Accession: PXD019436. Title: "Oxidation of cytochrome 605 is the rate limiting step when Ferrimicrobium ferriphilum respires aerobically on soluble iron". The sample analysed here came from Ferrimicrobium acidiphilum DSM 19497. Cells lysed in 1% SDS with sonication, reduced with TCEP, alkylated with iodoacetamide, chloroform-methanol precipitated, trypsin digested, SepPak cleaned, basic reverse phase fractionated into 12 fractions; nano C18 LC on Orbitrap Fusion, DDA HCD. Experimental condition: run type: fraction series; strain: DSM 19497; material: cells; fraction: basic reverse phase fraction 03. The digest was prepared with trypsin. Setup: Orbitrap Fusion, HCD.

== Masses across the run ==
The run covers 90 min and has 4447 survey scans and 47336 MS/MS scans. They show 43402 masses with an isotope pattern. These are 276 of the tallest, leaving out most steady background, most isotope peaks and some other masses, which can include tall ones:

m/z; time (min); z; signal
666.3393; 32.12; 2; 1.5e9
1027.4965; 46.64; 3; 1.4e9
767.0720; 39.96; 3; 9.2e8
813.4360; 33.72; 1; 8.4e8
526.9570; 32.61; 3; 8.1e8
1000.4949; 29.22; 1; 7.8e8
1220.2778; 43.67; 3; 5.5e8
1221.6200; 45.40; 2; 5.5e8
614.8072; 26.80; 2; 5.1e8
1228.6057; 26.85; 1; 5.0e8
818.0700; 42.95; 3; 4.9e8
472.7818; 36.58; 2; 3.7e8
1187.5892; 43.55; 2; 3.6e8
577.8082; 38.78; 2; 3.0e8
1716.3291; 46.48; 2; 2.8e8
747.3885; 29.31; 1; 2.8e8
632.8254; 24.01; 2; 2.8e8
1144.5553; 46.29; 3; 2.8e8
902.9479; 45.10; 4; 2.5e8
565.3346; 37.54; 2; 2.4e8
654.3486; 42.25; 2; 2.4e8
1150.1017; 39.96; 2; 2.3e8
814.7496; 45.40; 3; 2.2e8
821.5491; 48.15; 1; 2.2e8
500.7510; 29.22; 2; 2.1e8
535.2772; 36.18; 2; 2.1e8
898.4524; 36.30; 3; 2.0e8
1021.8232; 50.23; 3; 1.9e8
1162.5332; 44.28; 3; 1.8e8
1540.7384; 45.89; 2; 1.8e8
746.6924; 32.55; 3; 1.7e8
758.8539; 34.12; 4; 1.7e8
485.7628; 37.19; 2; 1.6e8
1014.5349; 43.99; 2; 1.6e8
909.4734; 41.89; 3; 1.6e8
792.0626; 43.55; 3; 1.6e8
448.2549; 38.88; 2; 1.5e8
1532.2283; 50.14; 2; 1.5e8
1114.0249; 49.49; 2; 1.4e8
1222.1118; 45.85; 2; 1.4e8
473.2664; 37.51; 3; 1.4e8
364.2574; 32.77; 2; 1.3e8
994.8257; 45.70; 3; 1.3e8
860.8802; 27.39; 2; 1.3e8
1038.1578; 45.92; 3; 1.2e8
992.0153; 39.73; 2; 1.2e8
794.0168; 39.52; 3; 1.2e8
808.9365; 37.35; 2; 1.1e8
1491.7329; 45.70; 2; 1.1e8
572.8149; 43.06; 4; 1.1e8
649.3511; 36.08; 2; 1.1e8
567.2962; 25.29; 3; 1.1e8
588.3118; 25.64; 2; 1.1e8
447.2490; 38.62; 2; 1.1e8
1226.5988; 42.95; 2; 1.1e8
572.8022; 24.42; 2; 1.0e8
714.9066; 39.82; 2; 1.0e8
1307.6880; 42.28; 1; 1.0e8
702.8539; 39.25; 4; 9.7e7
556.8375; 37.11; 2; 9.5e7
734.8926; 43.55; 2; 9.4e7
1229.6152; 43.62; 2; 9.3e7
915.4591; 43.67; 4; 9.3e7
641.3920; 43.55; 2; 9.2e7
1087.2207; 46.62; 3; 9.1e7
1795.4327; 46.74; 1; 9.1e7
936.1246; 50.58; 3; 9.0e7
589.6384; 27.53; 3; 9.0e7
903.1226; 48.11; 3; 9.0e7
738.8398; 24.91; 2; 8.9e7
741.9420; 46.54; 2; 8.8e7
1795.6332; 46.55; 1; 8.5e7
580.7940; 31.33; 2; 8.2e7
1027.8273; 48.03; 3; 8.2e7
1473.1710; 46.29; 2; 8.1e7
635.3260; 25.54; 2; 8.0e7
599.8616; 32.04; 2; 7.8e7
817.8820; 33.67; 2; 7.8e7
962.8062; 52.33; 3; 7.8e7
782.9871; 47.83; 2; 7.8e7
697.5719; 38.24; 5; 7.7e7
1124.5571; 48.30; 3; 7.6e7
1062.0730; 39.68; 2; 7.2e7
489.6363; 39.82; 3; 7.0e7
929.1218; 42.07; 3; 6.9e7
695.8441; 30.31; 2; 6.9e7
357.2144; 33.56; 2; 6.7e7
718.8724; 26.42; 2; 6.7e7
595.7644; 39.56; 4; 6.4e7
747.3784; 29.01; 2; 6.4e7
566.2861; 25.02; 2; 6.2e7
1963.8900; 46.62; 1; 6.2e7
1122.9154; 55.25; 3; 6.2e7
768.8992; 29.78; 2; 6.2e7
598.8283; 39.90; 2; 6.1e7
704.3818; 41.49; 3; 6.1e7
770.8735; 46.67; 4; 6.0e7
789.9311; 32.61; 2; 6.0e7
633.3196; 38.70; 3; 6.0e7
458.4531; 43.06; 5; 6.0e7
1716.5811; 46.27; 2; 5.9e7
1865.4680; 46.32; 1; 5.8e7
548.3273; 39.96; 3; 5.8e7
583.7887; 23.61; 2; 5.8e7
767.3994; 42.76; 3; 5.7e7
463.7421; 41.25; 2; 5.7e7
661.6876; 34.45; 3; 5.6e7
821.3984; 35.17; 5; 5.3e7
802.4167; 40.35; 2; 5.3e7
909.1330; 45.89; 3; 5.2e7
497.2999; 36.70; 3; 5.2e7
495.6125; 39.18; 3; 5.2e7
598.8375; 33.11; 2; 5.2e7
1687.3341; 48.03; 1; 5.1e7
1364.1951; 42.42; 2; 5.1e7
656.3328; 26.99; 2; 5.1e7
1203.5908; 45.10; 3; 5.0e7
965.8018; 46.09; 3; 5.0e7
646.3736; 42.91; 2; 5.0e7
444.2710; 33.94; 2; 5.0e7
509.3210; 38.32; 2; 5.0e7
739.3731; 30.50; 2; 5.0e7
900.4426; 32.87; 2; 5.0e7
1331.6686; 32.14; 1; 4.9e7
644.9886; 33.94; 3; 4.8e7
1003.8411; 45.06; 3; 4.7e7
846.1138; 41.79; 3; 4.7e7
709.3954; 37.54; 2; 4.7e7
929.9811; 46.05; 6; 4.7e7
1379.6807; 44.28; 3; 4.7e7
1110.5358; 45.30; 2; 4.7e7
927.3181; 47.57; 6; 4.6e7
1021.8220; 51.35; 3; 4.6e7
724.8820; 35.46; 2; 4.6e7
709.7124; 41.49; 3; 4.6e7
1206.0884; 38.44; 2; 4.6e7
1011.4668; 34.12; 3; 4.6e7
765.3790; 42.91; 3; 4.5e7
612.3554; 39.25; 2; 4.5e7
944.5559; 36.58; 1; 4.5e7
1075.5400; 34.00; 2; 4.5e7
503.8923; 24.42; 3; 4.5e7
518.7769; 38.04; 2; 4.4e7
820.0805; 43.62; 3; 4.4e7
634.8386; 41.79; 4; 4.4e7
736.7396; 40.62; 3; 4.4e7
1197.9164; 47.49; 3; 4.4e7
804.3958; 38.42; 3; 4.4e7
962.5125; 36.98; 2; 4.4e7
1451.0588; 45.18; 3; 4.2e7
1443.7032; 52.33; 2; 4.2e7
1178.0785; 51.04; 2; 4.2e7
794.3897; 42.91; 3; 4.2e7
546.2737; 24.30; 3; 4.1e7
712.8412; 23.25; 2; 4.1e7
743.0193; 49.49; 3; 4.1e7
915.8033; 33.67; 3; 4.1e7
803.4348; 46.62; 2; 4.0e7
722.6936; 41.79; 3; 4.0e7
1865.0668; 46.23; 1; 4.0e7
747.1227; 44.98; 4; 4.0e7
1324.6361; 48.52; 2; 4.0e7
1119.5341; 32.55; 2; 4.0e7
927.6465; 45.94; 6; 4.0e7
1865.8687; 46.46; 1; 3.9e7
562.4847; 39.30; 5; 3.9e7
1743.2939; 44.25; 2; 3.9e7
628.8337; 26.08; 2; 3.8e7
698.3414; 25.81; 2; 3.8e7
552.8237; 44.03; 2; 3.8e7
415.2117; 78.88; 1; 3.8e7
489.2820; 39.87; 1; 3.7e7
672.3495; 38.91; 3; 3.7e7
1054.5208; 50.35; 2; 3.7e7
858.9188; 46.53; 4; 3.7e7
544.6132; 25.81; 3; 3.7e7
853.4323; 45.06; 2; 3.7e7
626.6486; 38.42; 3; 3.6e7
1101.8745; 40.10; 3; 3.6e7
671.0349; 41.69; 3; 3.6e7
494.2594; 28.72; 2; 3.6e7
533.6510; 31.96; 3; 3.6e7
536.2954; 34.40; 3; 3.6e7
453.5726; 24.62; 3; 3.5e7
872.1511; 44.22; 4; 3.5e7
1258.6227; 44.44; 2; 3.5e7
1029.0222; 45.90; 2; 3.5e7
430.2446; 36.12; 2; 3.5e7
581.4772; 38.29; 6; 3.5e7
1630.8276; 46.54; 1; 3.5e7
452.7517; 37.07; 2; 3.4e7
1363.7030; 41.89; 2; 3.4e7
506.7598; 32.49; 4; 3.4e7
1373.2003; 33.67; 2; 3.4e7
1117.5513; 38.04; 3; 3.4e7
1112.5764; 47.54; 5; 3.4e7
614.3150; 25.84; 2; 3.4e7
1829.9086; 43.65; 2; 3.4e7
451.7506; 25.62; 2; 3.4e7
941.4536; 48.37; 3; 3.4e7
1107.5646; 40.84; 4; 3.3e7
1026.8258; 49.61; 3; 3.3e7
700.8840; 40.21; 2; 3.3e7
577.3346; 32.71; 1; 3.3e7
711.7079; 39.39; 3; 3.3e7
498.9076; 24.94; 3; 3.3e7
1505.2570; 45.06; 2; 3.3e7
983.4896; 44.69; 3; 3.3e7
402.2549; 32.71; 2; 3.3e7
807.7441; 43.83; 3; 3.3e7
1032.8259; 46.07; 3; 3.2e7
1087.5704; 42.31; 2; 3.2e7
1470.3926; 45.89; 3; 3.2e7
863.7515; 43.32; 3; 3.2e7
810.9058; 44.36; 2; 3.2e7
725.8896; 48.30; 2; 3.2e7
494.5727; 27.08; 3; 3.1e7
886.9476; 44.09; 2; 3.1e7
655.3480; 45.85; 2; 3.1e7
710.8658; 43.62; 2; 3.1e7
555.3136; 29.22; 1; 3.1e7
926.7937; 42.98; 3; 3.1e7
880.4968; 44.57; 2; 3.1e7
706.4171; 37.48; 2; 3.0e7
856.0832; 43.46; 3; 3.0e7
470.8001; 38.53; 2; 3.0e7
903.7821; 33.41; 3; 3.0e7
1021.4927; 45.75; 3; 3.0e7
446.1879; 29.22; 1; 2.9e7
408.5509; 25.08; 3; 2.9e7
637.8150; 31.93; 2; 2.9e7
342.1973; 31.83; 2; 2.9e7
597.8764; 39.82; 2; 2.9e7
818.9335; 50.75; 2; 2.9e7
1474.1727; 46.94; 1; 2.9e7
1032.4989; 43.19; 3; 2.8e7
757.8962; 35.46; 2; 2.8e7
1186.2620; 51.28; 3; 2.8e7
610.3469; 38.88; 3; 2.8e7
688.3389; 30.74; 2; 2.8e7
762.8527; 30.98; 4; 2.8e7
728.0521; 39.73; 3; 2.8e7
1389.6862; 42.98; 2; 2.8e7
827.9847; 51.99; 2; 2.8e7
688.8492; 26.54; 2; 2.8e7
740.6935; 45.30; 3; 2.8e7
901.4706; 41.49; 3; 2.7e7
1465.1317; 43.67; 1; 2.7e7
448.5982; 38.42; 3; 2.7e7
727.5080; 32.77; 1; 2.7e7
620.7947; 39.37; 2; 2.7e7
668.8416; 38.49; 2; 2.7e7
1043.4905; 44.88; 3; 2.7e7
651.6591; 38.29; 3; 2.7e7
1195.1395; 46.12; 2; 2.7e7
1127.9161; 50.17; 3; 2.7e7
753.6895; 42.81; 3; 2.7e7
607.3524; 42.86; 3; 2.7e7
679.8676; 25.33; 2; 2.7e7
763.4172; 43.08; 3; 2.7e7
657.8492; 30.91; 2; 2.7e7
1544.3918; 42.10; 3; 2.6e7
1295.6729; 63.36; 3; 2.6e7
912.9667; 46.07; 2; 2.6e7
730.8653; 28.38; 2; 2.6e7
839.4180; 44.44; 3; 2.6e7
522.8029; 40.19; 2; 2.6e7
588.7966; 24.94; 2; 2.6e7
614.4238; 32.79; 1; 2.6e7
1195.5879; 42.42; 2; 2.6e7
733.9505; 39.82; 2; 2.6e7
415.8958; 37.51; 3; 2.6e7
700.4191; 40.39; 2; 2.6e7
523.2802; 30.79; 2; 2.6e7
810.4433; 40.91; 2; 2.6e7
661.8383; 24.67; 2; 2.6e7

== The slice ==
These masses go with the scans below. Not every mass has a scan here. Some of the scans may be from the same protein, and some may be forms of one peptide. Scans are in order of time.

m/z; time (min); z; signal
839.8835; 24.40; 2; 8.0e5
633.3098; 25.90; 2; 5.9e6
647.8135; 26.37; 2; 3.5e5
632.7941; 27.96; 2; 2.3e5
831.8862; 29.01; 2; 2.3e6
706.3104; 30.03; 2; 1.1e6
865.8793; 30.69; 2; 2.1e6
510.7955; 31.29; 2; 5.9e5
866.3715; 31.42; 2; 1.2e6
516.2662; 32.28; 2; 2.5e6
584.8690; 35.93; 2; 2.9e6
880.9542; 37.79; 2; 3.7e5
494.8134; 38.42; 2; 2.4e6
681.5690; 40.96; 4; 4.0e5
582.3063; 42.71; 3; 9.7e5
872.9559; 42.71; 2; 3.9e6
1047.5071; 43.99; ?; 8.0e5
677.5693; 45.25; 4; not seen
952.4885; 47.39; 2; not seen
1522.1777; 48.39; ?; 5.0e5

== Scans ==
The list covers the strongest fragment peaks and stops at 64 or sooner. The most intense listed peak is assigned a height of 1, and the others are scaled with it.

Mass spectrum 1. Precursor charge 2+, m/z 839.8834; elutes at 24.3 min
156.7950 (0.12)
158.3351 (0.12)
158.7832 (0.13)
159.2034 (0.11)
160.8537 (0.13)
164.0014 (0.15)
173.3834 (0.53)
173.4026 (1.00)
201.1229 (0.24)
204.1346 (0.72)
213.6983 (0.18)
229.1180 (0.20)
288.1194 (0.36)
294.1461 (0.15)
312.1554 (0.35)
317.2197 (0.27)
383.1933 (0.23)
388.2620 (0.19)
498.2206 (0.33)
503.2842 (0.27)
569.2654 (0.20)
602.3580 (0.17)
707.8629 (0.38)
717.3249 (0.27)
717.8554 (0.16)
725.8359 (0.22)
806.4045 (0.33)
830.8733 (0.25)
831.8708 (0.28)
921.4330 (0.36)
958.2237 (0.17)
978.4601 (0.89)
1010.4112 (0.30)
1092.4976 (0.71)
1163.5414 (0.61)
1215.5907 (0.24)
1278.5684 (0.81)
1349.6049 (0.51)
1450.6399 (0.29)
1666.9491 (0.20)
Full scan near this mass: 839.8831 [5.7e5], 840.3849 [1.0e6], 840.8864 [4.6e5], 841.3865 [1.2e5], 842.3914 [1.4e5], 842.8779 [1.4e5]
Assignment: EVTADANGN(deam)GM(ox)VDAIGK (confidence 99%)
Assignments: 201.1229 -> a2, 204.1346 -> y2, 229.1180 -> b2, 288.1194 -> int(TAD), 312.1554 -> b3-H2O, 317.2197 -> y3, 383.1933 -> b4-H2O, 388.2620 -> y4, 498.2206 -> b5-H2O, 503.2842 -> y5, 569.2654 -> b6-H2O, 602.3580 -> y6, 717.3249 -> y15-NH3 2+, 725.8359 -> y15 2+, 806.4045 -> y8, 830.8733 -> precursor-H2O 2+, 921.4330 -> y9, 978.4601 -> y10, 1092.4976 -> y11, 1163.5414 -> y12, 1278.5684 -> y13, 1349.6049 -> y14, 1450.6399 -> y15

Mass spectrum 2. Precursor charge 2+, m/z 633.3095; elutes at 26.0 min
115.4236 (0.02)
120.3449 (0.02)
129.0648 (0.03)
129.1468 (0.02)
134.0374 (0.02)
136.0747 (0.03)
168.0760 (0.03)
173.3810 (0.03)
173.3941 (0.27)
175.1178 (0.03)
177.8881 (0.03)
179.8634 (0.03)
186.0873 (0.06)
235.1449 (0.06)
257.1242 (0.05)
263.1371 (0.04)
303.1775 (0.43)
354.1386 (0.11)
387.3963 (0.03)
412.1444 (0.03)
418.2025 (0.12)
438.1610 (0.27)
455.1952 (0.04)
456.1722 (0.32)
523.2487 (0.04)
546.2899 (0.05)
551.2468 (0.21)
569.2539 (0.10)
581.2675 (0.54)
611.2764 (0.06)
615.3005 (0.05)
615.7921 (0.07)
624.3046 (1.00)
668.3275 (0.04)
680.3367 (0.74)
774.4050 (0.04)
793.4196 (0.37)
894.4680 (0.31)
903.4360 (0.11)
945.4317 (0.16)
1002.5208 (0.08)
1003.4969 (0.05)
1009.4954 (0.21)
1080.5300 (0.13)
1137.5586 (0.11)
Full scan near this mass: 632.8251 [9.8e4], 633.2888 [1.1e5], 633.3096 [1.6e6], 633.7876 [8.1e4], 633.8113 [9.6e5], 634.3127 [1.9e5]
Assignment: QGADTLVYDQR (confidence 99%)
Assignments: 129.0648 -> int(GA), 136.0747 -> imm Y, 168.0760 -> b2-H2O, 175.1178 -> y1, 186.0873 -> b2, 235.1449 -> int(VY-CO), 257.1242 -> b3, 263.1371 -> int(VY), 303.1775 -> y2, 354.1386 -> b4-H2O, 418.2025 -> y3, 456.1722 -> b5-NH3, 569.2539 -> b6-NH3, 581.2675 -> y4, 624.3046 -> precursor-H2O 2+, 668.3275 -> b7-NH3, 680.3367 -> y5, 793.4196 -> y6, 894.4680 -> y7, 945.4317 -> b9-H2O, 1009.4954 -> y8, 1080.5300 -> y9, 1137.5586 -> y10

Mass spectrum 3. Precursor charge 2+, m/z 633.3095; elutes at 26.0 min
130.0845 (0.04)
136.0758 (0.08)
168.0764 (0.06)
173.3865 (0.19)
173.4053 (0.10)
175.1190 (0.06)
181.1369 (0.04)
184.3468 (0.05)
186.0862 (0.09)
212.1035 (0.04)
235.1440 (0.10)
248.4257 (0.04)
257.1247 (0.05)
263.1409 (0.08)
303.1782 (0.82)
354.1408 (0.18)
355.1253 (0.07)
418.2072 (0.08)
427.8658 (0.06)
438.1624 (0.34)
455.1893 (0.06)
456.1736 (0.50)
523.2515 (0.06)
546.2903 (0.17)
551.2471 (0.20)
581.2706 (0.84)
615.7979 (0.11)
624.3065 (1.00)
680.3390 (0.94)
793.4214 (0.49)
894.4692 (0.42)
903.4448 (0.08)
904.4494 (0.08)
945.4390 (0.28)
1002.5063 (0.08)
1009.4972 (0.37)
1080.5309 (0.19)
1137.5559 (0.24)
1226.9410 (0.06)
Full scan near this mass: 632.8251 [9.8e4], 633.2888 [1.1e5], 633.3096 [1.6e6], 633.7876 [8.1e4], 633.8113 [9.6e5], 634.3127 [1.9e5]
The same precursor as scan 2 and at about the same time. Shared peaks include scan 2's y3, y4, y5, y6, y7, y8, y9 and y10.
Assignment: QGADTLVYDQR (confidence 99%)
Assignments: 136.0758 -> imm Y, 168.0764 -> b2-H2O, 175.1190 -> y1, 186.0862 -> b2, 235.1440 -> int(VY-CO), 257.1247 -> b3, 263.1409 -> int(VY), 303.1782 -> y2, 354.1408 -> b4-H2O, 355.1253 -> b4-NH3, 418.2072 -> y3, 455.1893 -> b5-H2O, 456.1736 -> b5-NH3, 581.2706 -> y4, 624.3065 -> precursor-H2O 2+, 680.3390 -> y5, 793.4214 -> y6, 894.4692 -> y7, 945.4390 -> b9-H2O, 1009.4972 -> y8, 1080.5309 -> y9, 1137.5559 -> y10

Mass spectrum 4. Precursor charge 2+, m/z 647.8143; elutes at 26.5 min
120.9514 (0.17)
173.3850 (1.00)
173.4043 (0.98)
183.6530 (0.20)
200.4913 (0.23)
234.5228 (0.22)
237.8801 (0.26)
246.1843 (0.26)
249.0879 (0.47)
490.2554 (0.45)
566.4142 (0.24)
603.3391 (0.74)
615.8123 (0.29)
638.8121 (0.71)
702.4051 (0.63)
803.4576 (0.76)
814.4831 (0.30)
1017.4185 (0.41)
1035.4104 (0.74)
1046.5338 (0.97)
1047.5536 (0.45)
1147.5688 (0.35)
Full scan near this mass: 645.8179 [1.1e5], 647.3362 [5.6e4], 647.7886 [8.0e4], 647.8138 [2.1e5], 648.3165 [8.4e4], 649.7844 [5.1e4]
Assignment: M(ox)TNETVIN(deam)EVK (confidence 95%)
Assignments: 246.1843 -> y2, 249.0879 -> b2, 490.2554 -> y4, 603.3391 -> y5, 638.8121 -> precursor-H2O 2+, 702.4051 -> y6, 803.4576 -> y7, 1046.5338 -> y9, 1147.5688 -> y10

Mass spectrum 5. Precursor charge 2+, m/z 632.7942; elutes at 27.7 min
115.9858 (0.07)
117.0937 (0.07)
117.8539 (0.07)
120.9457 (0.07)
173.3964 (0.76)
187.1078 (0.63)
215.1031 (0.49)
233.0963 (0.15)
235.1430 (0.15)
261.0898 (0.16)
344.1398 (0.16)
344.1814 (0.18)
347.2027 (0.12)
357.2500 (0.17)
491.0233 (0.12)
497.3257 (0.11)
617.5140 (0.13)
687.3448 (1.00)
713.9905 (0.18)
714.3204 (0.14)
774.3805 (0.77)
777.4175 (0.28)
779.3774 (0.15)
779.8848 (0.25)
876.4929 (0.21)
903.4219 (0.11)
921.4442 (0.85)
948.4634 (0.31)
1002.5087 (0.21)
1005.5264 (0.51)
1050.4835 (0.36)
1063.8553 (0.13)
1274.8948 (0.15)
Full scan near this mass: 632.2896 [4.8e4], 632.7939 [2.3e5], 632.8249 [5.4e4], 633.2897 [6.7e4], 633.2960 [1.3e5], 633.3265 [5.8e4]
Assignment: DVEFSPQDATR (confidence 99%)
Assignments: 187.1078 -> a2, 215.1031 -> b2, 344.1398 -> b3, 344.1814 -> y6 2+, 347.2027 -> y3, 687.3448 -> y6, 774.3805 -> y7, 903.4219 -> y8-H2O, 921.4442 -> y8, 1050.4835 -> y9

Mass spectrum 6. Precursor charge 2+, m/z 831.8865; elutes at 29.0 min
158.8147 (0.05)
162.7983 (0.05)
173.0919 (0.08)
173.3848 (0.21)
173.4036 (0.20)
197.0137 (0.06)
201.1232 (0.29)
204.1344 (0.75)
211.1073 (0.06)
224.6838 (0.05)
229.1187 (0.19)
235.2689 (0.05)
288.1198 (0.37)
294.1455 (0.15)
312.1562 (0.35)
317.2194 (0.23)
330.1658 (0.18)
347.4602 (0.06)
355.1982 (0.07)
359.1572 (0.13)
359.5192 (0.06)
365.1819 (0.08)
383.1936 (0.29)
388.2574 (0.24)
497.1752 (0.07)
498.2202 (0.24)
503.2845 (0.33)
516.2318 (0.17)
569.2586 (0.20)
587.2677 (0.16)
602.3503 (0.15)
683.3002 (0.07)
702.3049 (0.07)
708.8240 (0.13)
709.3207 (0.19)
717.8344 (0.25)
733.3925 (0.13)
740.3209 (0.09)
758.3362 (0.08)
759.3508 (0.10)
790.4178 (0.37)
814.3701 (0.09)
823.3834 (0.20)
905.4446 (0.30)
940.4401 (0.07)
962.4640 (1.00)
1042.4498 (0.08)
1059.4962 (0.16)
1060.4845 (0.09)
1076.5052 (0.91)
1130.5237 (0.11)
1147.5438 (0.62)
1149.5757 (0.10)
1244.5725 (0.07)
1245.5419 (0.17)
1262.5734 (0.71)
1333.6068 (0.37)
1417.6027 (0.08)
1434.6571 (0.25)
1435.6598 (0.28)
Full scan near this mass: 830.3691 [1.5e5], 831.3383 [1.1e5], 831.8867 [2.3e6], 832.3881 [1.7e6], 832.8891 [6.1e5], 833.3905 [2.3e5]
Against scan 1, the neutral mass is about 15.99 Da lighter. Shared peaks include that scan's b2, y2, y3, y4, y5 and y6. Moved by the same mass: that scan's y8 to 790.4178, y9 to 905.4446, y10 to 962.4640, y11 to 1076.5052, y12 to 1147.5438.
Assignment: EVTADANGN(deam)GMVDAIGK (confidence 99%)
Assignments: 173.0919 -> int(TA), 201.1232 -> a2, 204.1344 -> y2, 211.1073 -> b2-H2O, 229.1187 -> b2, 288.1198 -> int(TAD), 312.1562 -> b3-H2O, 317.2194 -> y3, 330.1658 -> b3, 359.1572 -> int(TADA), 383.1936 -> b4-H2O, 388.2574 -> y4, 498.2202 -> b5-H2O, 503.2845 -> y5, 516.2318 -> b5, 569.2586 -> b6-H2O, 587.2677 -> b6, 602.3503 -> y6, 683.3002 -> b7-H2O, 708.8240 -> y15-H2O 2+, 709.3207 -> y15-NH3 2+, 717.8344 -> y15 2+, 733.3925 -> y7, 740.3209 -> b8-H2O, 758.3362 -> b8, 790.4178 -> y8, 823.3834 -> precursor-NH3 2+, 905.4446 -> y9, 962.4640 -> y10, 1076.5052 -> y11, 1130.5237 -> y12-NH3, 1147.5438 -> y12, 1244.5725 -> y13-H2O, 1245.5419 -> y13-NH3, 1262.5734 -> y13, 1333.6068 -> y14, 1434.6571 -> y15, 1435.6598 -> y15 13C

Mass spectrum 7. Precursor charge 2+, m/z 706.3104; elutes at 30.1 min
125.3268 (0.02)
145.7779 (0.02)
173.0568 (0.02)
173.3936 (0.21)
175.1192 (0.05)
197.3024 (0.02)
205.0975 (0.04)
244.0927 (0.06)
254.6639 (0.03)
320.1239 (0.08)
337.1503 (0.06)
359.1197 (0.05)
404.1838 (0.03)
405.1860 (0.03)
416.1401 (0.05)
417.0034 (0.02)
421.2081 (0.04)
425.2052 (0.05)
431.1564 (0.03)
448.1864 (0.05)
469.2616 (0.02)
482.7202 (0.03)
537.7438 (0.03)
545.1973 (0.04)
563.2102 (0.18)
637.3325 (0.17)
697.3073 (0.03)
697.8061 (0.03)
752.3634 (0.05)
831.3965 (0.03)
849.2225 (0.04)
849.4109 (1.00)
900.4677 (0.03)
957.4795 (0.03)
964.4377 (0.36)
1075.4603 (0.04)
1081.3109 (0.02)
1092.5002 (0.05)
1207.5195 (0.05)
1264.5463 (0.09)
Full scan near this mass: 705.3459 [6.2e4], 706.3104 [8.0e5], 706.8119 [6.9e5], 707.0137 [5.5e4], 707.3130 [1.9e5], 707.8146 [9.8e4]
Assignment: FGDQDPDGYLER (confidence 99%)
Assignments: 173.0568 -> int(GD), 175.1192 -> y1, 205.0975 -> b2, 244.0927 -> int(DQ), 320.1239 -> b3, 359.1197 -> int(DQD), 416.1401 -> int(GDQD), 425.2052 -> y7 2+, 431.1564 -> b4-NH3, 448.1864 -> b4, 482.7202 -> y8 2+, 537.7438 -> y9-H2O 2+, 545.1973 -> b5-H2O, 563.2102 -> b5, 637.3325 -> y5, 697.3073 -> precursor-H2O 2+, 697.8061 -> precursor-NH3 2+, 752.3634 -> y6, 831.3965 -> y7-H2O, 849.4109 -> y7, 964.4377 -> y8, 1075.4603 -> y9-NH3, 1092.5002 -> y9, 1207.5195 -> y10, 1264.5463 -> y11

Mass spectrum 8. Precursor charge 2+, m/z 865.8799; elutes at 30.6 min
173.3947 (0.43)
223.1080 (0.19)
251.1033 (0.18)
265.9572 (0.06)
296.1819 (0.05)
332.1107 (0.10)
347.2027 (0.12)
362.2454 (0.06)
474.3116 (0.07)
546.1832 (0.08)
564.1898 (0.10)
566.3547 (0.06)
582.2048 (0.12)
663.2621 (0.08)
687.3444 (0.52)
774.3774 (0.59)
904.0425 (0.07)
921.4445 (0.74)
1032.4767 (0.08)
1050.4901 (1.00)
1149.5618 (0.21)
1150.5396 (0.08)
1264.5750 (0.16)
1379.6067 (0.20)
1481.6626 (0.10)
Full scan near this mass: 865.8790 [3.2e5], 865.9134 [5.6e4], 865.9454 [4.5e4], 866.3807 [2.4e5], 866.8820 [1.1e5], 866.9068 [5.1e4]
Relative to scan 5, this peptide measures about 466.17 Da heavier. Recurring here: that scan's y3, y6, y7, y8 and y9.
Assignment: SYTDDVEFSPQDATR (confidence 99%)
Assignments: 223.1080 -> a2, 251.1033 -> b2, 332.1107 -> int(TDD), 347.2027 -> y3, 564.1898 -> b5-H2O, 582.2048 -> b5, 663.2621 -> b6-H2O, 687.3444 -> y6, 774.3774 -> y7, 921.4445 -> y8, 1032.4767 -> y9-H2O, 1050.4901 -> y9, 1149.5618 -> y10, 1264.5750 -> y11, 1379.6067 -> y12

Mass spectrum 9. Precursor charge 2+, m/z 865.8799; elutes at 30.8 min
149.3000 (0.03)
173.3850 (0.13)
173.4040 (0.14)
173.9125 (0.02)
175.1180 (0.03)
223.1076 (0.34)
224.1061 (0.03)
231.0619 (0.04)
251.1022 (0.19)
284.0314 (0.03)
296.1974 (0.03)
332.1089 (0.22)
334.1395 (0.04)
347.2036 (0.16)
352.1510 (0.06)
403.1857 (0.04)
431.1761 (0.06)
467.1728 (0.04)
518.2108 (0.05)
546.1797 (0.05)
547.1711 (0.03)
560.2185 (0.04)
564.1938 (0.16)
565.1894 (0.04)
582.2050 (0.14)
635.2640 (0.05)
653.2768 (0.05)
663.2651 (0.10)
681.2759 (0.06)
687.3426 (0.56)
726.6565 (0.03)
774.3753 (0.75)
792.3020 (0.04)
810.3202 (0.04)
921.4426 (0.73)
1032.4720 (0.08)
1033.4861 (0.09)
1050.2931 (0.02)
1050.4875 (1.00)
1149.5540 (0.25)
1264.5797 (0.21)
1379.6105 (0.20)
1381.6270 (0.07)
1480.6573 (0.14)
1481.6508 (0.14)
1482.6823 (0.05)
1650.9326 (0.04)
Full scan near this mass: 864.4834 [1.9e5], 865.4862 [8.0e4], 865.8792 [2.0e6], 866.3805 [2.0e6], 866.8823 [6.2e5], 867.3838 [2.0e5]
The same precursor as scan 8 and at about the same time. Recurring here: scan 8's y3, y6, y7, y8, y9, y10, y11 and y12.
Assignment: SYTDDVEFSPQDATR (confidence 99%)
Assignments: 175.1180 -> y1, 223.1076 -> a2, 231.0619 -> int(DD), 251.1022 -> b2, 332.1089 -> int(TDD), 334.1395 -> b3-H2O, 347.2036 -> y3, 352.1510 -> b3, 431.1761 -> int(TDDV), 467.1728 -> b4, 564.1938 -> b5-H2O, 582.2050 -> b5, 653.2768 -> a6, 663.2651 -> b6-H2O, 681.2759 -> b6, 687.3426 -> y6, 774.3753 -> y7, 792.3020 -> b7-H2O, 810.3202 -> b7, 921.4426 -> y8, 1032.4720 -> y9-H2O, 1050.4875 -> y9, 1149.5540 -> y10, 1264.5797 -> y11, 1379.6105 -> y12, 1480.6573 -> y13, 1481.6508 -> y13 13C

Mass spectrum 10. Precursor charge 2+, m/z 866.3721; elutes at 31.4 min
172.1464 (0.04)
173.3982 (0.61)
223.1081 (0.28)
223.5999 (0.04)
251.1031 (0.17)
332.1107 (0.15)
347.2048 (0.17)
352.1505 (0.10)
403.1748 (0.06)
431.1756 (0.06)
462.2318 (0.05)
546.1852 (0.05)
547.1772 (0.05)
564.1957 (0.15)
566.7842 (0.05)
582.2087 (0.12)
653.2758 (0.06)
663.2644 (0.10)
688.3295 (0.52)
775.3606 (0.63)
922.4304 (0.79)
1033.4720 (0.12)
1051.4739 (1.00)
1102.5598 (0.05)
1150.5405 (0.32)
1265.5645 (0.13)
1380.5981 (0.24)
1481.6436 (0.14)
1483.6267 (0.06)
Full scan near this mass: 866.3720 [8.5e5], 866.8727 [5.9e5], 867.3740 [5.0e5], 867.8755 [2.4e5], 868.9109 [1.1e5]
Against scan 8, the neutral mass is about 0.98 Da heavier. The peaks in common include scan 8's b2, b5 and y3. Moved by the same mass: scan 8's y6 to 688.3295, y7 to 775.3606, y8 to 922.4304, y9 to 1051.4739, y10 to 1150.5405.
Assignment: SYTDDVEFSPQ(deam)DATR (confidence 98%)
Assignments: 223.1081 -> a2, 251.1031 -> b2, 332.1107 -> int(TDD), 347.2048 -> y3, 352.1505 -> b3, 431.1756 -> int(TDDV), 462.2318 -> y4, 564.1957 -> b5-H2O, 582.2087 -> b5, 663.2644 -> b6-H2O, 688.3295 -> y6, 775.3606 -> y7, 922.4304 -> y8, 1051.4739 -> y9, 1150.5405 -> y10, 1265.5645 -> y11, 1380.5981 -> y12, 1481.6436 -> y13

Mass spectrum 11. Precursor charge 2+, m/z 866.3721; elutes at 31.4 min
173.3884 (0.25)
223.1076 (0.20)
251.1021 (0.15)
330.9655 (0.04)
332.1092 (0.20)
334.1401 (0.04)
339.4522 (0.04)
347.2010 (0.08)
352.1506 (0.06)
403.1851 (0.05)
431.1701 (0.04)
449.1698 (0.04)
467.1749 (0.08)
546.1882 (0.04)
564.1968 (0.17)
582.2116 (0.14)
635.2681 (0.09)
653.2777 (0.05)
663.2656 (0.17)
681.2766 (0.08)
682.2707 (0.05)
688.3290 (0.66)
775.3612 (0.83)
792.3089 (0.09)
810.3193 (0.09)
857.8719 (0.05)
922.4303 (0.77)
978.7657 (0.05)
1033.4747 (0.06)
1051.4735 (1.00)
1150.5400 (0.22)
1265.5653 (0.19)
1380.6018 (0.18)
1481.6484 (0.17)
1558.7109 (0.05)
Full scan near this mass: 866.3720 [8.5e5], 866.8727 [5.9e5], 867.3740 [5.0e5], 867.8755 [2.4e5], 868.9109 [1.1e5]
The same precursor as scan 10 and at about the same time. The peaks in common include scan 10's y6, y7, y8, y9, y10, y11, y12 and y13.
Assignment: SYTDDVEFSPQ(deam)DATR (confidence 95%)
Assignments: 223.1076 -> a2, 251.1021 -> b2, 332.1092 -> int(TDD), 334.1401 -> b3-H2O, 347.2010 -> y3, 352.1506 -> b3, 449.1698 -> b4-H2O, 467.1749 -> b4, 564.1968 -> b5-H2O, 582.2116 -> b5, 653.2777 -> a6, 663.2656 -> b6-H2O, 681.2766 -> b6, 688.3290 -> y6, 775.3612 -> y7, 792.3089 -> b7-H2O, 810.3193 -> b7, 857.8719 -> precursor-NH3 2+, 922.4303 -> y8, 1033.4747 -> y9-H2O, 1051.4735 -> y9, 1150.5400 -> y10, 1265.5653 -> y11, 1380.6018 -> y12, 1481.6484 -> y13

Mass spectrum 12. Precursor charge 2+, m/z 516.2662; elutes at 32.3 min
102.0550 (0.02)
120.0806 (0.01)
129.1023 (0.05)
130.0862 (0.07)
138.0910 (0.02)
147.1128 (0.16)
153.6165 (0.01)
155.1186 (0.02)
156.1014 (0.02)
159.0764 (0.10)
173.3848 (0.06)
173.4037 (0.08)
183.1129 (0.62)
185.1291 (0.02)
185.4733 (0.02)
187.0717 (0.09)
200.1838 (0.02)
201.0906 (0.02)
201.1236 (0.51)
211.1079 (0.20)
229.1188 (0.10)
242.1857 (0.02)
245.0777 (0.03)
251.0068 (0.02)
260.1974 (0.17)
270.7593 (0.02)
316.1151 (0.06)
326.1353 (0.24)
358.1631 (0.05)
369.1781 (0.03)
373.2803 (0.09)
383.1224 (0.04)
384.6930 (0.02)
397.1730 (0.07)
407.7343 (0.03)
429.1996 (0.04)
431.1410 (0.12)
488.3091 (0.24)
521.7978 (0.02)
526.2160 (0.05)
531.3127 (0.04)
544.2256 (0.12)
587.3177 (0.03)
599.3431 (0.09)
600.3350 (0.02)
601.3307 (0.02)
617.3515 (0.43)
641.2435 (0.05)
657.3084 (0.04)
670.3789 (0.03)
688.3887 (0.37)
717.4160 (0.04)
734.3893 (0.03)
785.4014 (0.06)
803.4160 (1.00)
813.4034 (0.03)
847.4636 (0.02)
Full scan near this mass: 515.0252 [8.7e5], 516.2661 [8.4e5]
Assignment: EVDAEDLLK (confidence 99%)
Assignments: 102.0550 -> a1, 129.1023 -> y1-H2O, 130.0862 -> y1-NH3, 147.1128 -> y1, 159.0764 -> int(DA-CO), 187.0717 -> int(DA), 201.1236 -> a2, 211.1079 -> b2-H2O, 229.1188 -> b2, 242.1857 -> y2-H2O, 245.0777 -> int(ED), 260.1974 -> y2, 316.1151 -> int(DAE), 326.1353 -> b3-H2O, 358.1631 -> int(EDL), 373.2803 -> y3, 397.1730 -> b4-H2O, 429.1996 -> int(AEDL), 431.1410 -> int(DAED), 488.3091 -> y4, 526.2160 -> b5-H2O, 544.2256 -> b5, 599.3431 -> y5-H2O, 617.3515 -> y5, 641.2435 -> b6-H2O, 670.3789 -> y6-H2O, 688.3887 -> y6, 785.4014 -> y7-H2O, 803.4160 -> y7

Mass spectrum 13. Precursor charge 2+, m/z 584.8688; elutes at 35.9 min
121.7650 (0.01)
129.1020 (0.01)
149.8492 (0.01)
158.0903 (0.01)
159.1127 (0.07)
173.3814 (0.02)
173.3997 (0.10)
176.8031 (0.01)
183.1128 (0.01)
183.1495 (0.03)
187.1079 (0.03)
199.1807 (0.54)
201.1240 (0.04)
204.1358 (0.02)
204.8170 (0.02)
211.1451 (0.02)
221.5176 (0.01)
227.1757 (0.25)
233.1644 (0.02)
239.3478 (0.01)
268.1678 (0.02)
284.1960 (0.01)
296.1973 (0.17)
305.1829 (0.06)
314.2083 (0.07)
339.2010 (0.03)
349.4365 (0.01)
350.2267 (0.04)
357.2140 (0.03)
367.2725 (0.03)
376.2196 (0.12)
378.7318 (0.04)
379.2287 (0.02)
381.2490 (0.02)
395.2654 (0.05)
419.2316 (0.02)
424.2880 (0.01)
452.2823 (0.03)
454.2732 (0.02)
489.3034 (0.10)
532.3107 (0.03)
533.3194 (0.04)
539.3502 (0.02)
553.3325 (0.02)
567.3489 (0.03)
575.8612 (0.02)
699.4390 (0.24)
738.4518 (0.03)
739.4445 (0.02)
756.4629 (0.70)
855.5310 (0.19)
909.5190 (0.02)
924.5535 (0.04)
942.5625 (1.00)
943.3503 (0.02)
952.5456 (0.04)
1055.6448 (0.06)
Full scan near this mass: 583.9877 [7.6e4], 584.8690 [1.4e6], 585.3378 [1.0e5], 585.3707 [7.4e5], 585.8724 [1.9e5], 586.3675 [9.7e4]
Assignment: LLSVGPIIATGK (confidence 99%)
Assignments: 129.1020 -> y1-H2O, 183.1128 -> int(LS-H2O), 183.1495 -> int(PI-CO), 187.1079 -> y2-NH3, 199.1807 -> a2, 201.1240 -> int(LS), 204.1358 -> y2, 211.1451 -> int(PI), 227.1757 -> b2, 268.1678 -> int(GPI), 296.1973 -> b3-H2O, 305.1829 -> y3, 314.2083 -> b3, 350.2267 -> y7 2+, 357.2140 -> int(LSVG), 376.2196 -> y4, 378.7318 -> y8 2+, 381.2490 -> int(GPII), 395.2654 -> b4-H2O, 452.2823 -> b5-H2O, 489.3034 -> y5, 553.3325 -> int(PIIATG), 567.3489 -> b6, 575.8612 -> precursor-H2O 2+, 699.4390 -> y7, 738.4518 -> y8-H2O, 739.4445 -> y8-NH3, 756.4629 -> y8, 855.5310 -> y9, 924.5535 -> y10-H2O, 942.5625 -> y10, 1055.6448 -> y11

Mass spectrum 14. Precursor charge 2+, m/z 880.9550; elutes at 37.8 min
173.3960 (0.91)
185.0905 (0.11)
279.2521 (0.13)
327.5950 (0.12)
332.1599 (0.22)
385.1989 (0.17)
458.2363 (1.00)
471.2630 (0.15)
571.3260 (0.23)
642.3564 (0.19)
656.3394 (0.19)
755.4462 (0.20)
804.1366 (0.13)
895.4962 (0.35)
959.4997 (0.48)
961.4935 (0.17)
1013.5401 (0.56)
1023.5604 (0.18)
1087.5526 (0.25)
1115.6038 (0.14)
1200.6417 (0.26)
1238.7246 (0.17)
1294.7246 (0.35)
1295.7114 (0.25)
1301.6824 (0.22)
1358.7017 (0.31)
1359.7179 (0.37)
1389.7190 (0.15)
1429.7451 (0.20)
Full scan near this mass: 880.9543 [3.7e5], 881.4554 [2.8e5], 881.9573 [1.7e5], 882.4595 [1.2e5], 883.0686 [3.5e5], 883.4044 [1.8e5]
Assignment: SPFAGTLQGM(ox)IALPGER (confidence 99%)
Assignments: 185.0905 -> b2, 332.1599 -> b3, 458.2363 -> y4, 571.3260 -> y5, 642.3564 -> y6, 656.3394 -> b7-H2O, 755.4462 -> y7, 895.4962 -> y9-CH4SO, 959.4997 -> y9, 1023.5604 -> y10-CH4SO, 1087.5526 -> y10, 1200.6417 -> y11, 1301.6824 -> y12, 1358.7017 -> y13, 1429.7451 -> y14

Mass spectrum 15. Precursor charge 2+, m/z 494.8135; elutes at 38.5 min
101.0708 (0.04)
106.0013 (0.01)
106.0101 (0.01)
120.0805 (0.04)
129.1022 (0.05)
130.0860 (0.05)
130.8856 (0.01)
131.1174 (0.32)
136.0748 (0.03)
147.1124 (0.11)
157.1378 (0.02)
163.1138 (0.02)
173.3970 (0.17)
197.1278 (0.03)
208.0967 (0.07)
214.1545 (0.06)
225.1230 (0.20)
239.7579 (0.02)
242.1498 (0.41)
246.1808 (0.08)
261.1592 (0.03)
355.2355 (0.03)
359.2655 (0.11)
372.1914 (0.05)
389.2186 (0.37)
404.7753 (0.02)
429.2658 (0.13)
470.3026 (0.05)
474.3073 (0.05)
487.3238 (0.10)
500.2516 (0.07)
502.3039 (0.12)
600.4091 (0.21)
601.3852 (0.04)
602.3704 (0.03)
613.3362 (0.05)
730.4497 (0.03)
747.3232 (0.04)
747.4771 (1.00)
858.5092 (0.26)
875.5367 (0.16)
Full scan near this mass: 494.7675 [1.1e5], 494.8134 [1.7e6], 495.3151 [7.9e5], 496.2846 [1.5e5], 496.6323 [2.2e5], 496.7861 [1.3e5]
Assignment: LQFLQIVK (confidence 99%)
Assignments: 101.0708 -> imm Q, 120.0805 -> imm F, 129.1022 -> y1-H2O, 130.0860 -> y1-NH3, 147.1124 -> y1, 214.1545 -> a2, 225.1230 -> b2-NH3, 242.1498 -> b2, 246.1808 -> y2, 261.1592 -> int(FL), 355.2355 -> int(LQI), 359.2655 -> y3, 372.1914 -> b3-NH3, 389.2186 -> b3, 470.3026 -> y4-NH3, 474.3073 -> a4, 487.3238 -> y4, 502.3039 -> b4, 600.4091 -> y5, 613.3362 -> b5-NH3, 730.4497 -> y6-NH3, 747.4771 -> y6, 858.5092 -> y7-NH3, 875.5367 -> y7

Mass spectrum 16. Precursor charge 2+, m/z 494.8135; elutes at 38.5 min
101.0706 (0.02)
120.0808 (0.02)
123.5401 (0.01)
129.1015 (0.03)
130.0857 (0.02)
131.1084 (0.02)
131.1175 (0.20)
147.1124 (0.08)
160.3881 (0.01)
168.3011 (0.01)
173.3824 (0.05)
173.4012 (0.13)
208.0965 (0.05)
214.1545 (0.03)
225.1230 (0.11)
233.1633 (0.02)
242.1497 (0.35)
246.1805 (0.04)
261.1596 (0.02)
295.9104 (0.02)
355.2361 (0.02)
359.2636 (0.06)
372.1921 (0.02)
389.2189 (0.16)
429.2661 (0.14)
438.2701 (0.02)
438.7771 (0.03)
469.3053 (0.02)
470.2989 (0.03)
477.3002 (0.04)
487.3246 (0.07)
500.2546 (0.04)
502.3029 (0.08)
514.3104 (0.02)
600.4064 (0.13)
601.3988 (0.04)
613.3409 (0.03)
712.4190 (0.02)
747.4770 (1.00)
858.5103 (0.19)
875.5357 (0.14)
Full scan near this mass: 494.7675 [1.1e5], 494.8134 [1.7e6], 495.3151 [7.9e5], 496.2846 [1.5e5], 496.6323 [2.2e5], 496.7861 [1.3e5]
Same precursor as scan 15 and at about the same time. The peaks in common include scan 15's b4, y1, y2, y3, y4, y5, y6 and y7.
Assignment: LQFLQIVK (confidence 99%)
Assignments: 101.0706 -> imm Q, 120.0808 -> imm F, 129.1015 -> y1-H2O, 130.0857 -> y1-NH3, 147.1124 -> y1, 214.1545 -> a2, 225.1230 -> b2-NH3, 233.1633 -> int(FL-CO), 242.1497 -> b2, 246.1805 -> y2, 261.1596 -> int(FL), 355.2361 -> int(LQI), 359.2636 -> y3, 372.1921 -> b3-NH3, 389.2189 -> b3, 438.2701 -> y7 2+, 470.2989 -> y4-NH3, 487.3246 -> y4, 502.3029 -> b4, 600.4064 -> y5, 613.3409 -> b5-NH3, 747.4770 -> y6, 858.5103 -> y7-NH3, 875.5357 -> y7

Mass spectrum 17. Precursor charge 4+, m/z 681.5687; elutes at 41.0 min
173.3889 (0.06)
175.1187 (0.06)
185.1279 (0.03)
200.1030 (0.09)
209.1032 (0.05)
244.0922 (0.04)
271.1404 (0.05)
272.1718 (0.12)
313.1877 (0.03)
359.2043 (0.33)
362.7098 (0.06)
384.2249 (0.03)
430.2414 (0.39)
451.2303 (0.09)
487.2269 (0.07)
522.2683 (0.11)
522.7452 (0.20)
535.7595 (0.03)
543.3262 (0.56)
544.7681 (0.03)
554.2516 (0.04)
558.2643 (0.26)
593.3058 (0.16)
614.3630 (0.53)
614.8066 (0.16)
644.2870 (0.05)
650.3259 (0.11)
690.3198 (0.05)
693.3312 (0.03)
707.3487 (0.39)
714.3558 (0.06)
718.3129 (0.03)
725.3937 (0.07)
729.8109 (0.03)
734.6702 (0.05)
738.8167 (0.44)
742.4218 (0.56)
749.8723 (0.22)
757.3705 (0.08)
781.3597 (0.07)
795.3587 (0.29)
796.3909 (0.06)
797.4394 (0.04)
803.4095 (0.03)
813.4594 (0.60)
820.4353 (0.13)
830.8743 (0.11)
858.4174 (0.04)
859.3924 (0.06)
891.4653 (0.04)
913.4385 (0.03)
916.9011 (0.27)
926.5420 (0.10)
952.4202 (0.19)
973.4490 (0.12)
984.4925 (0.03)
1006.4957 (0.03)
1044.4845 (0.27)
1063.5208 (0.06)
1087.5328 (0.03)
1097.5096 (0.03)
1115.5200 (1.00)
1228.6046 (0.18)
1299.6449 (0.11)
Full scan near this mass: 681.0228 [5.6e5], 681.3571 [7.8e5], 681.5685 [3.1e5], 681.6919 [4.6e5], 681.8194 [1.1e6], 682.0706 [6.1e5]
Assignment: HAFTSTLHDM(ox)GFDLAGDALNAAFER (confidence 99%)
Assignments: 175.1187 -> y1, 209.1032 -> b2, 244.0922 -> int(AGD), 451.2303 -> y3, 522.2683 -> y4, 554.2516 -> b15 3+, 593.3058 -> y5, 690.3198 -> y6-NH3, 707.3487 -> y6, 729.8109 -> b13-H2O 2+, 734.6702 -> b21 3+, 738.8167 -> b13 2+, 795.3587 -> b14 2+, 803.4095 -> y7-NH3, 820.4353 -> y7, 830.8743 -> b15 2+, 859.3924 -> b16 2+, 891.4653 -> y8, 916.9011 -> b17 2+, 952.4202 -> b18 2+, 1006.4957 -> y9, 1063.5208 -> y10
Likely interfering peptide: MVFHEITDAAIAQALASPR, charge 3, m/z 681.02; its peaks: 272.1718 -> y2, 359.2043 -> y3, 430.2414 -> y4, 543.3262 -> y5, 614.3630 -> y6, 644.2870 -> b5, 742.4218 -> y7, 757.3705 -> b6, 813.4594 -> y8, 858.4174 -> b7, 926.5420 -> y9, 973.4490 -> b8, 1044.4845 -> b9, 1115.5200 -> b10, 1228.6046 -> b11, 1299.6449 -> b12

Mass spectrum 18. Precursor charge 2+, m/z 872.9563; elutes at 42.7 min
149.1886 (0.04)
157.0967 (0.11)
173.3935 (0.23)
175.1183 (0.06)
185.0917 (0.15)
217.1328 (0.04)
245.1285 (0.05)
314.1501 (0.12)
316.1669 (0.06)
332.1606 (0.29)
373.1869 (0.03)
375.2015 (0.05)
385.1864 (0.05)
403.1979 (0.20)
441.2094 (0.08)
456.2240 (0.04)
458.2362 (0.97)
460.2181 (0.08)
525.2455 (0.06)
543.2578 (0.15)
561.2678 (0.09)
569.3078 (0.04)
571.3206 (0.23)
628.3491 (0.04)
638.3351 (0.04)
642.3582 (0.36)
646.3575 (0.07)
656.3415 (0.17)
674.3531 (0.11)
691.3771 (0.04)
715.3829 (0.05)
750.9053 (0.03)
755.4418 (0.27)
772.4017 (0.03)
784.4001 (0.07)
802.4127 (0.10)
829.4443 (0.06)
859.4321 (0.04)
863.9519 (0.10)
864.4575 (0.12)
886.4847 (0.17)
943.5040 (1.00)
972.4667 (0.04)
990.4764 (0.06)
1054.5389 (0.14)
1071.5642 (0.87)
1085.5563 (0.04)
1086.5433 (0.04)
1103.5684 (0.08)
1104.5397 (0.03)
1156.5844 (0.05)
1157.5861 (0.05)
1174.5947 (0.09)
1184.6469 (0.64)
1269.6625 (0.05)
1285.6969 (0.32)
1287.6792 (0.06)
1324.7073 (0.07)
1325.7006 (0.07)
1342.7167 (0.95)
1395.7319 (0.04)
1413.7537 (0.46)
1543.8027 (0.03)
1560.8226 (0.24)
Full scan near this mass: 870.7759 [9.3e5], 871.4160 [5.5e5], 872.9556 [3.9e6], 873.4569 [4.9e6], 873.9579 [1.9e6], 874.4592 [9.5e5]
Compared with scan 14, the neutral mass is about 16.00 Da lighter. Recurring here: that scan's b2, b3, y4, y5, y6 and y7. Moved by the same mass: that scan's y9 to 943.5040, y10 to 1071.5642, y11 to 1184.6469, y12 to 1285.6969, y13 to 1342.7167.
Assignment: SPFAGTLQGMIALPGER (confidence 99%)
Assignments: 157.0967 -> a2, 175.1183 -> y1, 185.0917 -> b2, 217.1328 -> int(PF-CO), 245.1285 -> int(PF), 314.1501 -> b3-H2O, 316.1669 -> int(PFA), 332.1606 -> b3, 373.1869 -> int(PFAG), 375.2015 -> a4, 385.1864 -> b4-H2O, 403.1979 -> b4, 441.2094 -> y4-NH3, 458.2362 -> y4, 460.2181 -> b5, 543.2578 -> b6-H2O, 561.2678 -> b6, 571.3206 -> y5, 642.3582 -> y6, 646.3575 -> a7, 656.3415 -> b7-H2O, 674.3531 -> b7, 755.4418 -> y7, 772.4017 -> y15-NH3 2+, 784.4001 -> b8-H2O, 802.4127 -> b8, 829.4443 -> y16 2+, 859.4321 -> b9, 863.9519 -> precursor-H2O 2+, 864.4575 -> precursor-H2O 2+ 13C, 886.4847 -> y8, 943.5040 -> y9, 972.4667 -> b10-H2O, 990.4764 -> b10, 1054.5389 -> y10-NH3, 1071.5642 -> y10, 1085.5563 -> b11-H2O, 1156.5844 -> b12-H2O, 1157.5861 -> b12-H2O 13C, 1174.5947 -> b12, 1184.6469 -> y11, 1269.6625 -> b13-H2O, 1285.6969 -> y12, 1287.6792 -> b13, 1324.7073 -> y13-H2O, 1325.7006 -> y13-NH3, 1342.7167 -> y13, 1395.7319 -> y14-H2O, 1413.7537 -> y14, 1543.8027 -> y15-NH3, 1560.8226 -> y15

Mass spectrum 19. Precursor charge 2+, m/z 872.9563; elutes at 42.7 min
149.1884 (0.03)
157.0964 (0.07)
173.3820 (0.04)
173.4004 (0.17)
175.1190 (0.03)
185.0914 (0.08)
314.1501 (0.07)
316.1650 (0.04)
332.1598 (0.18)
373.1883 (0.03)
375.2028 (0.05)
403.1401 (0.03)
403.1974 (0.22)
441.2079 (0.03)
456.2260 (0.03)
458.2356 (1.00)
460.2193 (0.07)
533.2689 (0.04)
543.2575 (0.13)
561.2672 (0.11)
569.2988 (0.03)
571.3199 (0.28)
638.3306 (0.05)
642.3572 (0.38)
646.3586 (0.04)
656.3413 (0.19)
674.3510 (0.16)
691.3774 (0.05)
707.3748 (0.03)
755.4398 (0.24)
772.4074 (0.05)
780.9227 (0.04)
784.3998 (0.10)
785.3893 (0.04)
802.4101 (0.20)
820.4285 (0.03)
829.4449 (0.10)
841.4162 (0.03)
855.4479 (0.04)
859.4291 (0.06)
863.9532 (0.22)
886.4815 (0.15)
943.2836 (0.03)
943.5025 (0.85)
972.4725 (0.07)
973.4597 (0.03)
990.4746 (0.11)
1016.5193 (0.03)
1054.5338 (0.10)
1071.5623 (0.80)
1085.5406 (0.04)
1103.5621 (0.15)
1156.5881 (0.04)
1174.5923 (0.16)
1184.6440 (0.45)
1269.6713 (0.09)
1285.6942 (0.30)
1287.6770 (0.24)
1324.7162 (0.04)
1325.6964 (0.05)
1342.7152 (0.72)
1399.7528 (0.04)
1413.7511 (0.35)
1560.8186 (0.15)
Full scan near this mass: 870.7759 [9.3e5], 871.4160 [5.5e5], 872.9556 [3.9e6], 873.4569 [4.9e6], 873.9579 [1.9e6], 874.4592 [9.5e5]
Same precursor as scan 18 and at about the same time. Recurring here: that scan's y9, y10, y11, y12, y13, y14, y15 and y16 2+.
Assignment: SPFAGTLQGMIALPGER (confidence 99%)
Assignments: 157.0964 -> a2, 175.1190 -> y1, 185.0914 -> b2, 314.1501 -> b3-H2O, 316.1650 -> int(PFA), 332.1598 -> b3, 373.1883 -> int(PFAG), 375.2028 -> a4, 403.1974 -> b4, 441.2079 -> y4-NH3, 458.2356 -> y4, 460.2193 -> b5, 533.2689 -> a6, 543.2575 -> b6-H2O, 561.2672 -> b6, 571.3199 -> y5, 642.3572 -> y6, 646.3586 -> a7, 656.3413 -> b7-H2O, 674.3510 -> b7, 707.3748 -> y14 2+, 755.4398 -> y7, 772.4074 -> y15-NH3 2+, 784.3998 -> b8-H2O, 785.3893 -> b8-NH3, 802.4101 -> b8, 820.4285 -> y16-H2O 2+, 829.4449 -> y16 2+, 841.4162 -> b9-H2O, 859.4291 -> b9, 863.9532 -> precursor-H2O 2+, 886.4815 -> y8, 943.5025 -> y9, 990.4746 -> b10, 1054.5338 -> y10-NH3, 1071.5623 -> y10, 1085.5406 -> b11-H2O, 1103.5621 -> b11, 1156.5881 -> b12-H2O, 1174.5923 -> b12, 1184.6440 -> y11, 1269.6713 -> b13-H2O, 1285.6942 -> y12, 1287.6770 -> b13, 1324.7162 -> y13-H2O, 1325.6964 -> y13-NH3, 1342.7152 -> y13, 1413.7511 -> y14, 1560.8186 -> y15

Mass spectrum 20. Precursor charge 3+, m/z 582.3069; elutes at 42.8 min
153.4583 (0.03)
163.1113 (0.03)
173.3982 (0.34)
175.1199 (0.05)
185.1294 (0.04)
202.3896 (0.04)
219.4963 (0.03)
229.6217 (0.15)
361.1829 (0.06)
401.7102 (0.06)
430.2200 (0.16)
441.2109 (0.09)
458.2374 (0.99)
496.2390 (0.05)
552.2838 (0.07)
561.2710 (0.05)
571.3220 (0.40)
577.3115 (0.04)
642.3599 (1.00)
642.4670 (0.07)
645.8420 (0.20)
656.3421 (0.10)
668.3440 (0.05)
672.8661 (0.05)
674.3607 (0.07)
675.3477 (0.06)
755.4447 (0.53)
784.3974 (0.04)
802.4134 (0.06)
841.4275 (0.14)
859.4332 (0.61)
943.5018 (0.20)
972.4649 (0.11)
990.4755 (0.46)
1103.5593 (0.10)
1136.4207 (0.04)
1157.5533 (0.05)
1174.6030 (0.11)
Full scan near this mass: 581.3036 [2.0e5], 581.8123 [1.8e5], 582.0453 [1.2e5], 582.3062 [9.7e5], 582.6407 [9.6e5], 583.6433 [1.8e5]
The same neutral mass as scan 18, in a different charge state and at about the same time. Recurring here: that scan's b10, b12, y1, y4, y5, y6, y7 and y9.
Assignment: SPFAGTLQGMIALPGER (confidence 98%)
Assignments: 175.1199 -> y1, 185.1294 -> int(IA), 229.6217 -> y4 2+, 361.1829 -> y3, 441.2109 -> y4-NH3, 458.2374 -> y4, 561.2710 -> b6, 571.3220 -> y5, 642.3599 -> y6, 656.3421 -> b7-H2O, 755.4447 -> y7, 784.3974 -> b8-H2O, 802.4134 -> b8, 841.4275 -> b9-H2O, 859.4332 -> b9, 943.5018 -> y9, 972.4649 -> b10-H2O, 990.4755 -> b10, 1103.5593 -> b11, 1174.6030 -> b12

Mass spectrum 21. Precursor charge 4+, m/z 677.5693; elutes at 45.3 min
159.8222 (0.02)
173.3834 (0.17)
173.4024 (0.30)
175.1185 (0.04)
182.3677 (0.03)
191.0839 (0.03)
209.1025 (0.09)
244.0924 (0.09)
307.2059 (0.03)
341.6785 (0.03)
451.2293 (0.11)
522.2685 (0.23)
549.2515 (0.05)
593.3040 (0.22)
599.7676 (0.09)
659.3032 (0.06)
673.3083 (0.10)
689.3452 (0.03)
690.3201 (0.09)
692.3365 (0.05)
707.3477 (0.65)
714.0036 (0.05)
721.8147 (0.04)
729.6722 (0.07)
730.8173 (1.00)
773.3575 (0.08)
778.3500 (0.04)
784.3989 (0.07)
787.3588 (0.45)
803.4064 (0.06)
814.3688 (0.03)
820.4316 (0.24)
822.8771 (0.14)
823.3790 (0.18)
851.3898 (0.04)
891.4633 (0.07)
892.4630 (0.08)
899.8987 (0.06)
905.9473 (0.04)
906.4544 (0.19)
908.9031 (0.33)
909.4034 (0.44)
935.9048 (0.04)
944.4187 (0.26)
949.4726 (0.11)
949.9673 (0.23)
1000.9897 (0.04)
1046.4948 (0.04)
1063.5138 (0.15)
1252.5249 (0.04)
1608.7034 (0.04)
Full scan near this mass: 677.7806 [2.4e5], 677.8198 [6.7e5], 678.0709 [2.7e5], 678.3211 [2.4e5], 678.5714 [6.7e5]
Compared with scan 17, the neutral mass is about 16.00 Da lighter. The peaks in common include that scan's y1, y3, y4, y5, y6, y7, y8 and y10. Shifted by that mass, divided by the ion's charge: that scan's b13 2+ to 730.8173, b14 2+ to 787.3588, b15 2+ to 822.8771, b16 2+ to 851.3898, b17 2+ to 908.9031.
Assignment: HAFTSTLHDMGFDLAGDALNAAFER (confidence 99%)
Assignments: 175.1185 -> y1, 209.1025 -> b2, 244.0924 -> int(AGD), 451.2293 -> y3, 522.2685 -> y4, 593.3040 -> y5, 599.7676 -> b11 2+, 673.3083 -> b12 2+, 689.3452 -> y6-H2O, 690.3201 -> y6-NH3, 707.3477 -> y6, 721.8147 -> b13-H2O 2+, 730.8173 -> b13 2+, 778.3500 -> b14-H2O 2+, 787.3588 -> b14 2+, 803.4064 -> y7-NH3, 820.4316 -> y7, 822.8771 -> b15 2+, 823.3790 -> b15 2+ 13C, 851.3898 -> b16 2+, 891.4633 -> y8, 892.4630 -> y8 13C, 899.8987 -> b17-H2O 2+, 908.9031 -> b17 2+, 909.4034 -> b17 2+ 13C, 944.4187 -> b18 2+, 1046.4948 -> y10-NH3, 1063.5138 -> y10

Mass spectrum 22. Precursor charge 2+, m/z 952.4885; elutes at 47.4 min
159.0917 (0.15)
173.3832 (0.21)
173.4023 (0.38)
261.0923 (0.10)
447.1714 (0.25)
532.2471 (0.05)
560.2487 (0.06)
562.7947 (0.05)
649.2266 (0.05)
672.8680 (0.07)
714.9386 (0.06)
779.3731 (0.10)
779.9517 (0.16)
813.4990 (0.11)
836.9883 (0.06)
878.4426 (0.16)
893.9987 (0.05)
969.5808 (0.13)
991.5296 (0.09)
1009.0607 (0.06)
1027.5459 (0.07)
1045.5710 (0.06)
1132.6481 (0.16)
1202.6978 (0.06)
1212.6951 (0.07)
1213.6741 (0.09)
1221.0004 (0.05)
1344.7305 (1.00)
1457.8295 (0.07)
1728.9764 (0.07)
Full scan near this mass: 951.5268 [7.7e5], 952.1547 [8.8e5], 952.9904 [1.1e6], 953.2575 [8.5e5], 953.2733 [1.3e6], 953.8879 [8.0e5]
Assignment: MEWLPDYGVGLVALANR (confidence 90%)
Assignments: 159.0917 -> imm W, 261.0923 -> b2, 447.1714 -> b3, 560.2487 -> b4, 672.8680 -> y13 2+, 813.4990 -> y8, 878.4426 -> y16-NH3 2+, 969.5808 -> y10, 1132.6481 -> y11, 1344.7305 -> y13, 1457.8295 -> y14

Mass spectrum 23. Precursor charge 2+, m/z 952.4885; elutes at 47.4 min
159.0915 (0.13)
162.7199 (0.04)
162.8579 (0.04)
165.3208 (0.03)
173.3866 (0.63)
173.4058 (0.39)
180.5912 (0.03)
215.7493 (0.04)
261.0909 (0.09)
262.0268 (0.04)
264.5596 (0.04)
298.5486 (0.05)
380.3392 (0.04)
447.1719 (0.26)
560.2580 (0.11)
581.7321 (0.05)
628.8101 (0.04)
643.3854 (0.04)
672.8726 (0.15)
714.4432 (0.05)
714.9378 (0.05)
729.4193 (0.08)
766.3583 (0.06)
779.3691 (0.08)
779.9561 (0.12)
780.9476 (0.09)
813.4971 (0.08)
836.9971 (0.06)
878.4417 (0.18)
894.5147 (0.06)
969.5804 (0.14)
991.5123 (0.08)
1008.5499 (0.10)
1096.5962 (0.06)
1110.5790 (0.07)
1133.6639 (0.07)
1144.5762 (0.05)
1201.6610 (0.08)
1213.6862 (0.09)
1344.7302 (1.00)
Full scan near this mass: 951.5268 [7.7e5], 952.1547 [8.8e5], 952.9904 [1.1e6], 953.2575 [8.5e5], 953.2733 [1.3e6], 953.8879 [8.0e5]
Same precursor as scan 22 and at about the same time. The peaks in common include scan 22's b2, b3, b4, y8, y10, y13 and y13 2+.
Assignment: MEWLPDYGVGLVALANR (confidence 90%)
Assignments: 159.0915 -> imm W, 261.0909 -> b2, 447.1719 -> b3, 560.2580 -> b4, 643.3854 -> y6, 672.8726 -> y13 2+, 729.4193 -> y14 2+, 813.4971 -> y8, 878.4417 -> y16-NH3 2+, 969.5804 -> y10, 1344.7302 -> y13

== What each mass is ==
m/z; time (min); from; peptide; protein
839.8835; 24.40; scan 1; EVTADANGN(deam)GM(ox)VDAIGK; leuA1
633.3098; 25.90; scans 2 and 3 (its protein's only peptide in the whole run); QGADTLVYDQR; paaF1 (rests on one peptide)
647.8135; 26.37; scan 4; M(ox)TNETVIN(deam)EVK; leuA1
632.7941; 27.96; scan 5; DVEFSPQDATR; leuA1
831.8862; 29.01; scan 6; EVTADANGN(deam)GMVDAIGK; leuA1
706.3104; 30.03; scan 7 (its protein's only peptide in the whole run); FGDQDPDGYLER; 8-oxoguanine deaminase (A0A0D8FUH7) (rests on one peptide)
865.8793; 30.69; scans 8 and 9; SYTDDVEFSPQDATR; leuA1
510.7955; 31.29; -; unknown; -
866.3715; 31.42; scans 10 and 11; SYTDDVEFSPQ(deam)DATR; leuA1
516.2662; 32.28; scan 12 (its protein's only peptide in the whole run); EVDAEDLLK; devR1 (rests on one peptide)
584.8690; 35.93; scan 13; LLSVGPIIATGK; pbpE
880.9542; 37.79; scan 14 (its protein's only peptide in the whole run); SPFAGTLQGM(ox)IALPGER; baeC (rests on one peptide)
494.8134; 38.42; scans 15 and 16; LQFLQIVK; pbpE
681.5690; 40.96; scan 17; HAFTSTLHDM(ox)GFDLAGDALNAAFER; leuA1
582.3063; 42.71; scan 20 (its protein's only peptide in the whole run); SPFAGTLQGMIALPGER; baeC (rests on one peptide)
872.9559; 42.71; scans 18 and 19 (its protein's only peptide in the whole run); SPFAGTLQGMIALPGER; baeC (rests on one peptide)
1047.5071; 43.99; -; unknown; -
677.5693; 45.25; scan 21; HAFTSTLHDMGFDLAGDALNAAFER; leuA1
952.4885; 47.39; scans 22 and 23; MEWLPDYGVGLVALANR; pbpE
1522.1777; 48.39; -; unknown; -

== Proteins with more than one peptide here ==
- Scans 1, 4, 5, 6, 8, 9, 10, 11, 17 and 21: 5 peptides of 2-isopropylmalate synthase (leuA1, A0A0D8FWY0). These scans cover residues 113-123, 131-145, 334-358 and 417-433 of its 511 residues.
- Scans 13, 15, 16, 22 and 23: 3 peptides of Penicillin-binding protein 4 (pbpE, A0A0D8FQP7). These scans cover residues 345-361, 445-456 and 484-491 of its 498 residues.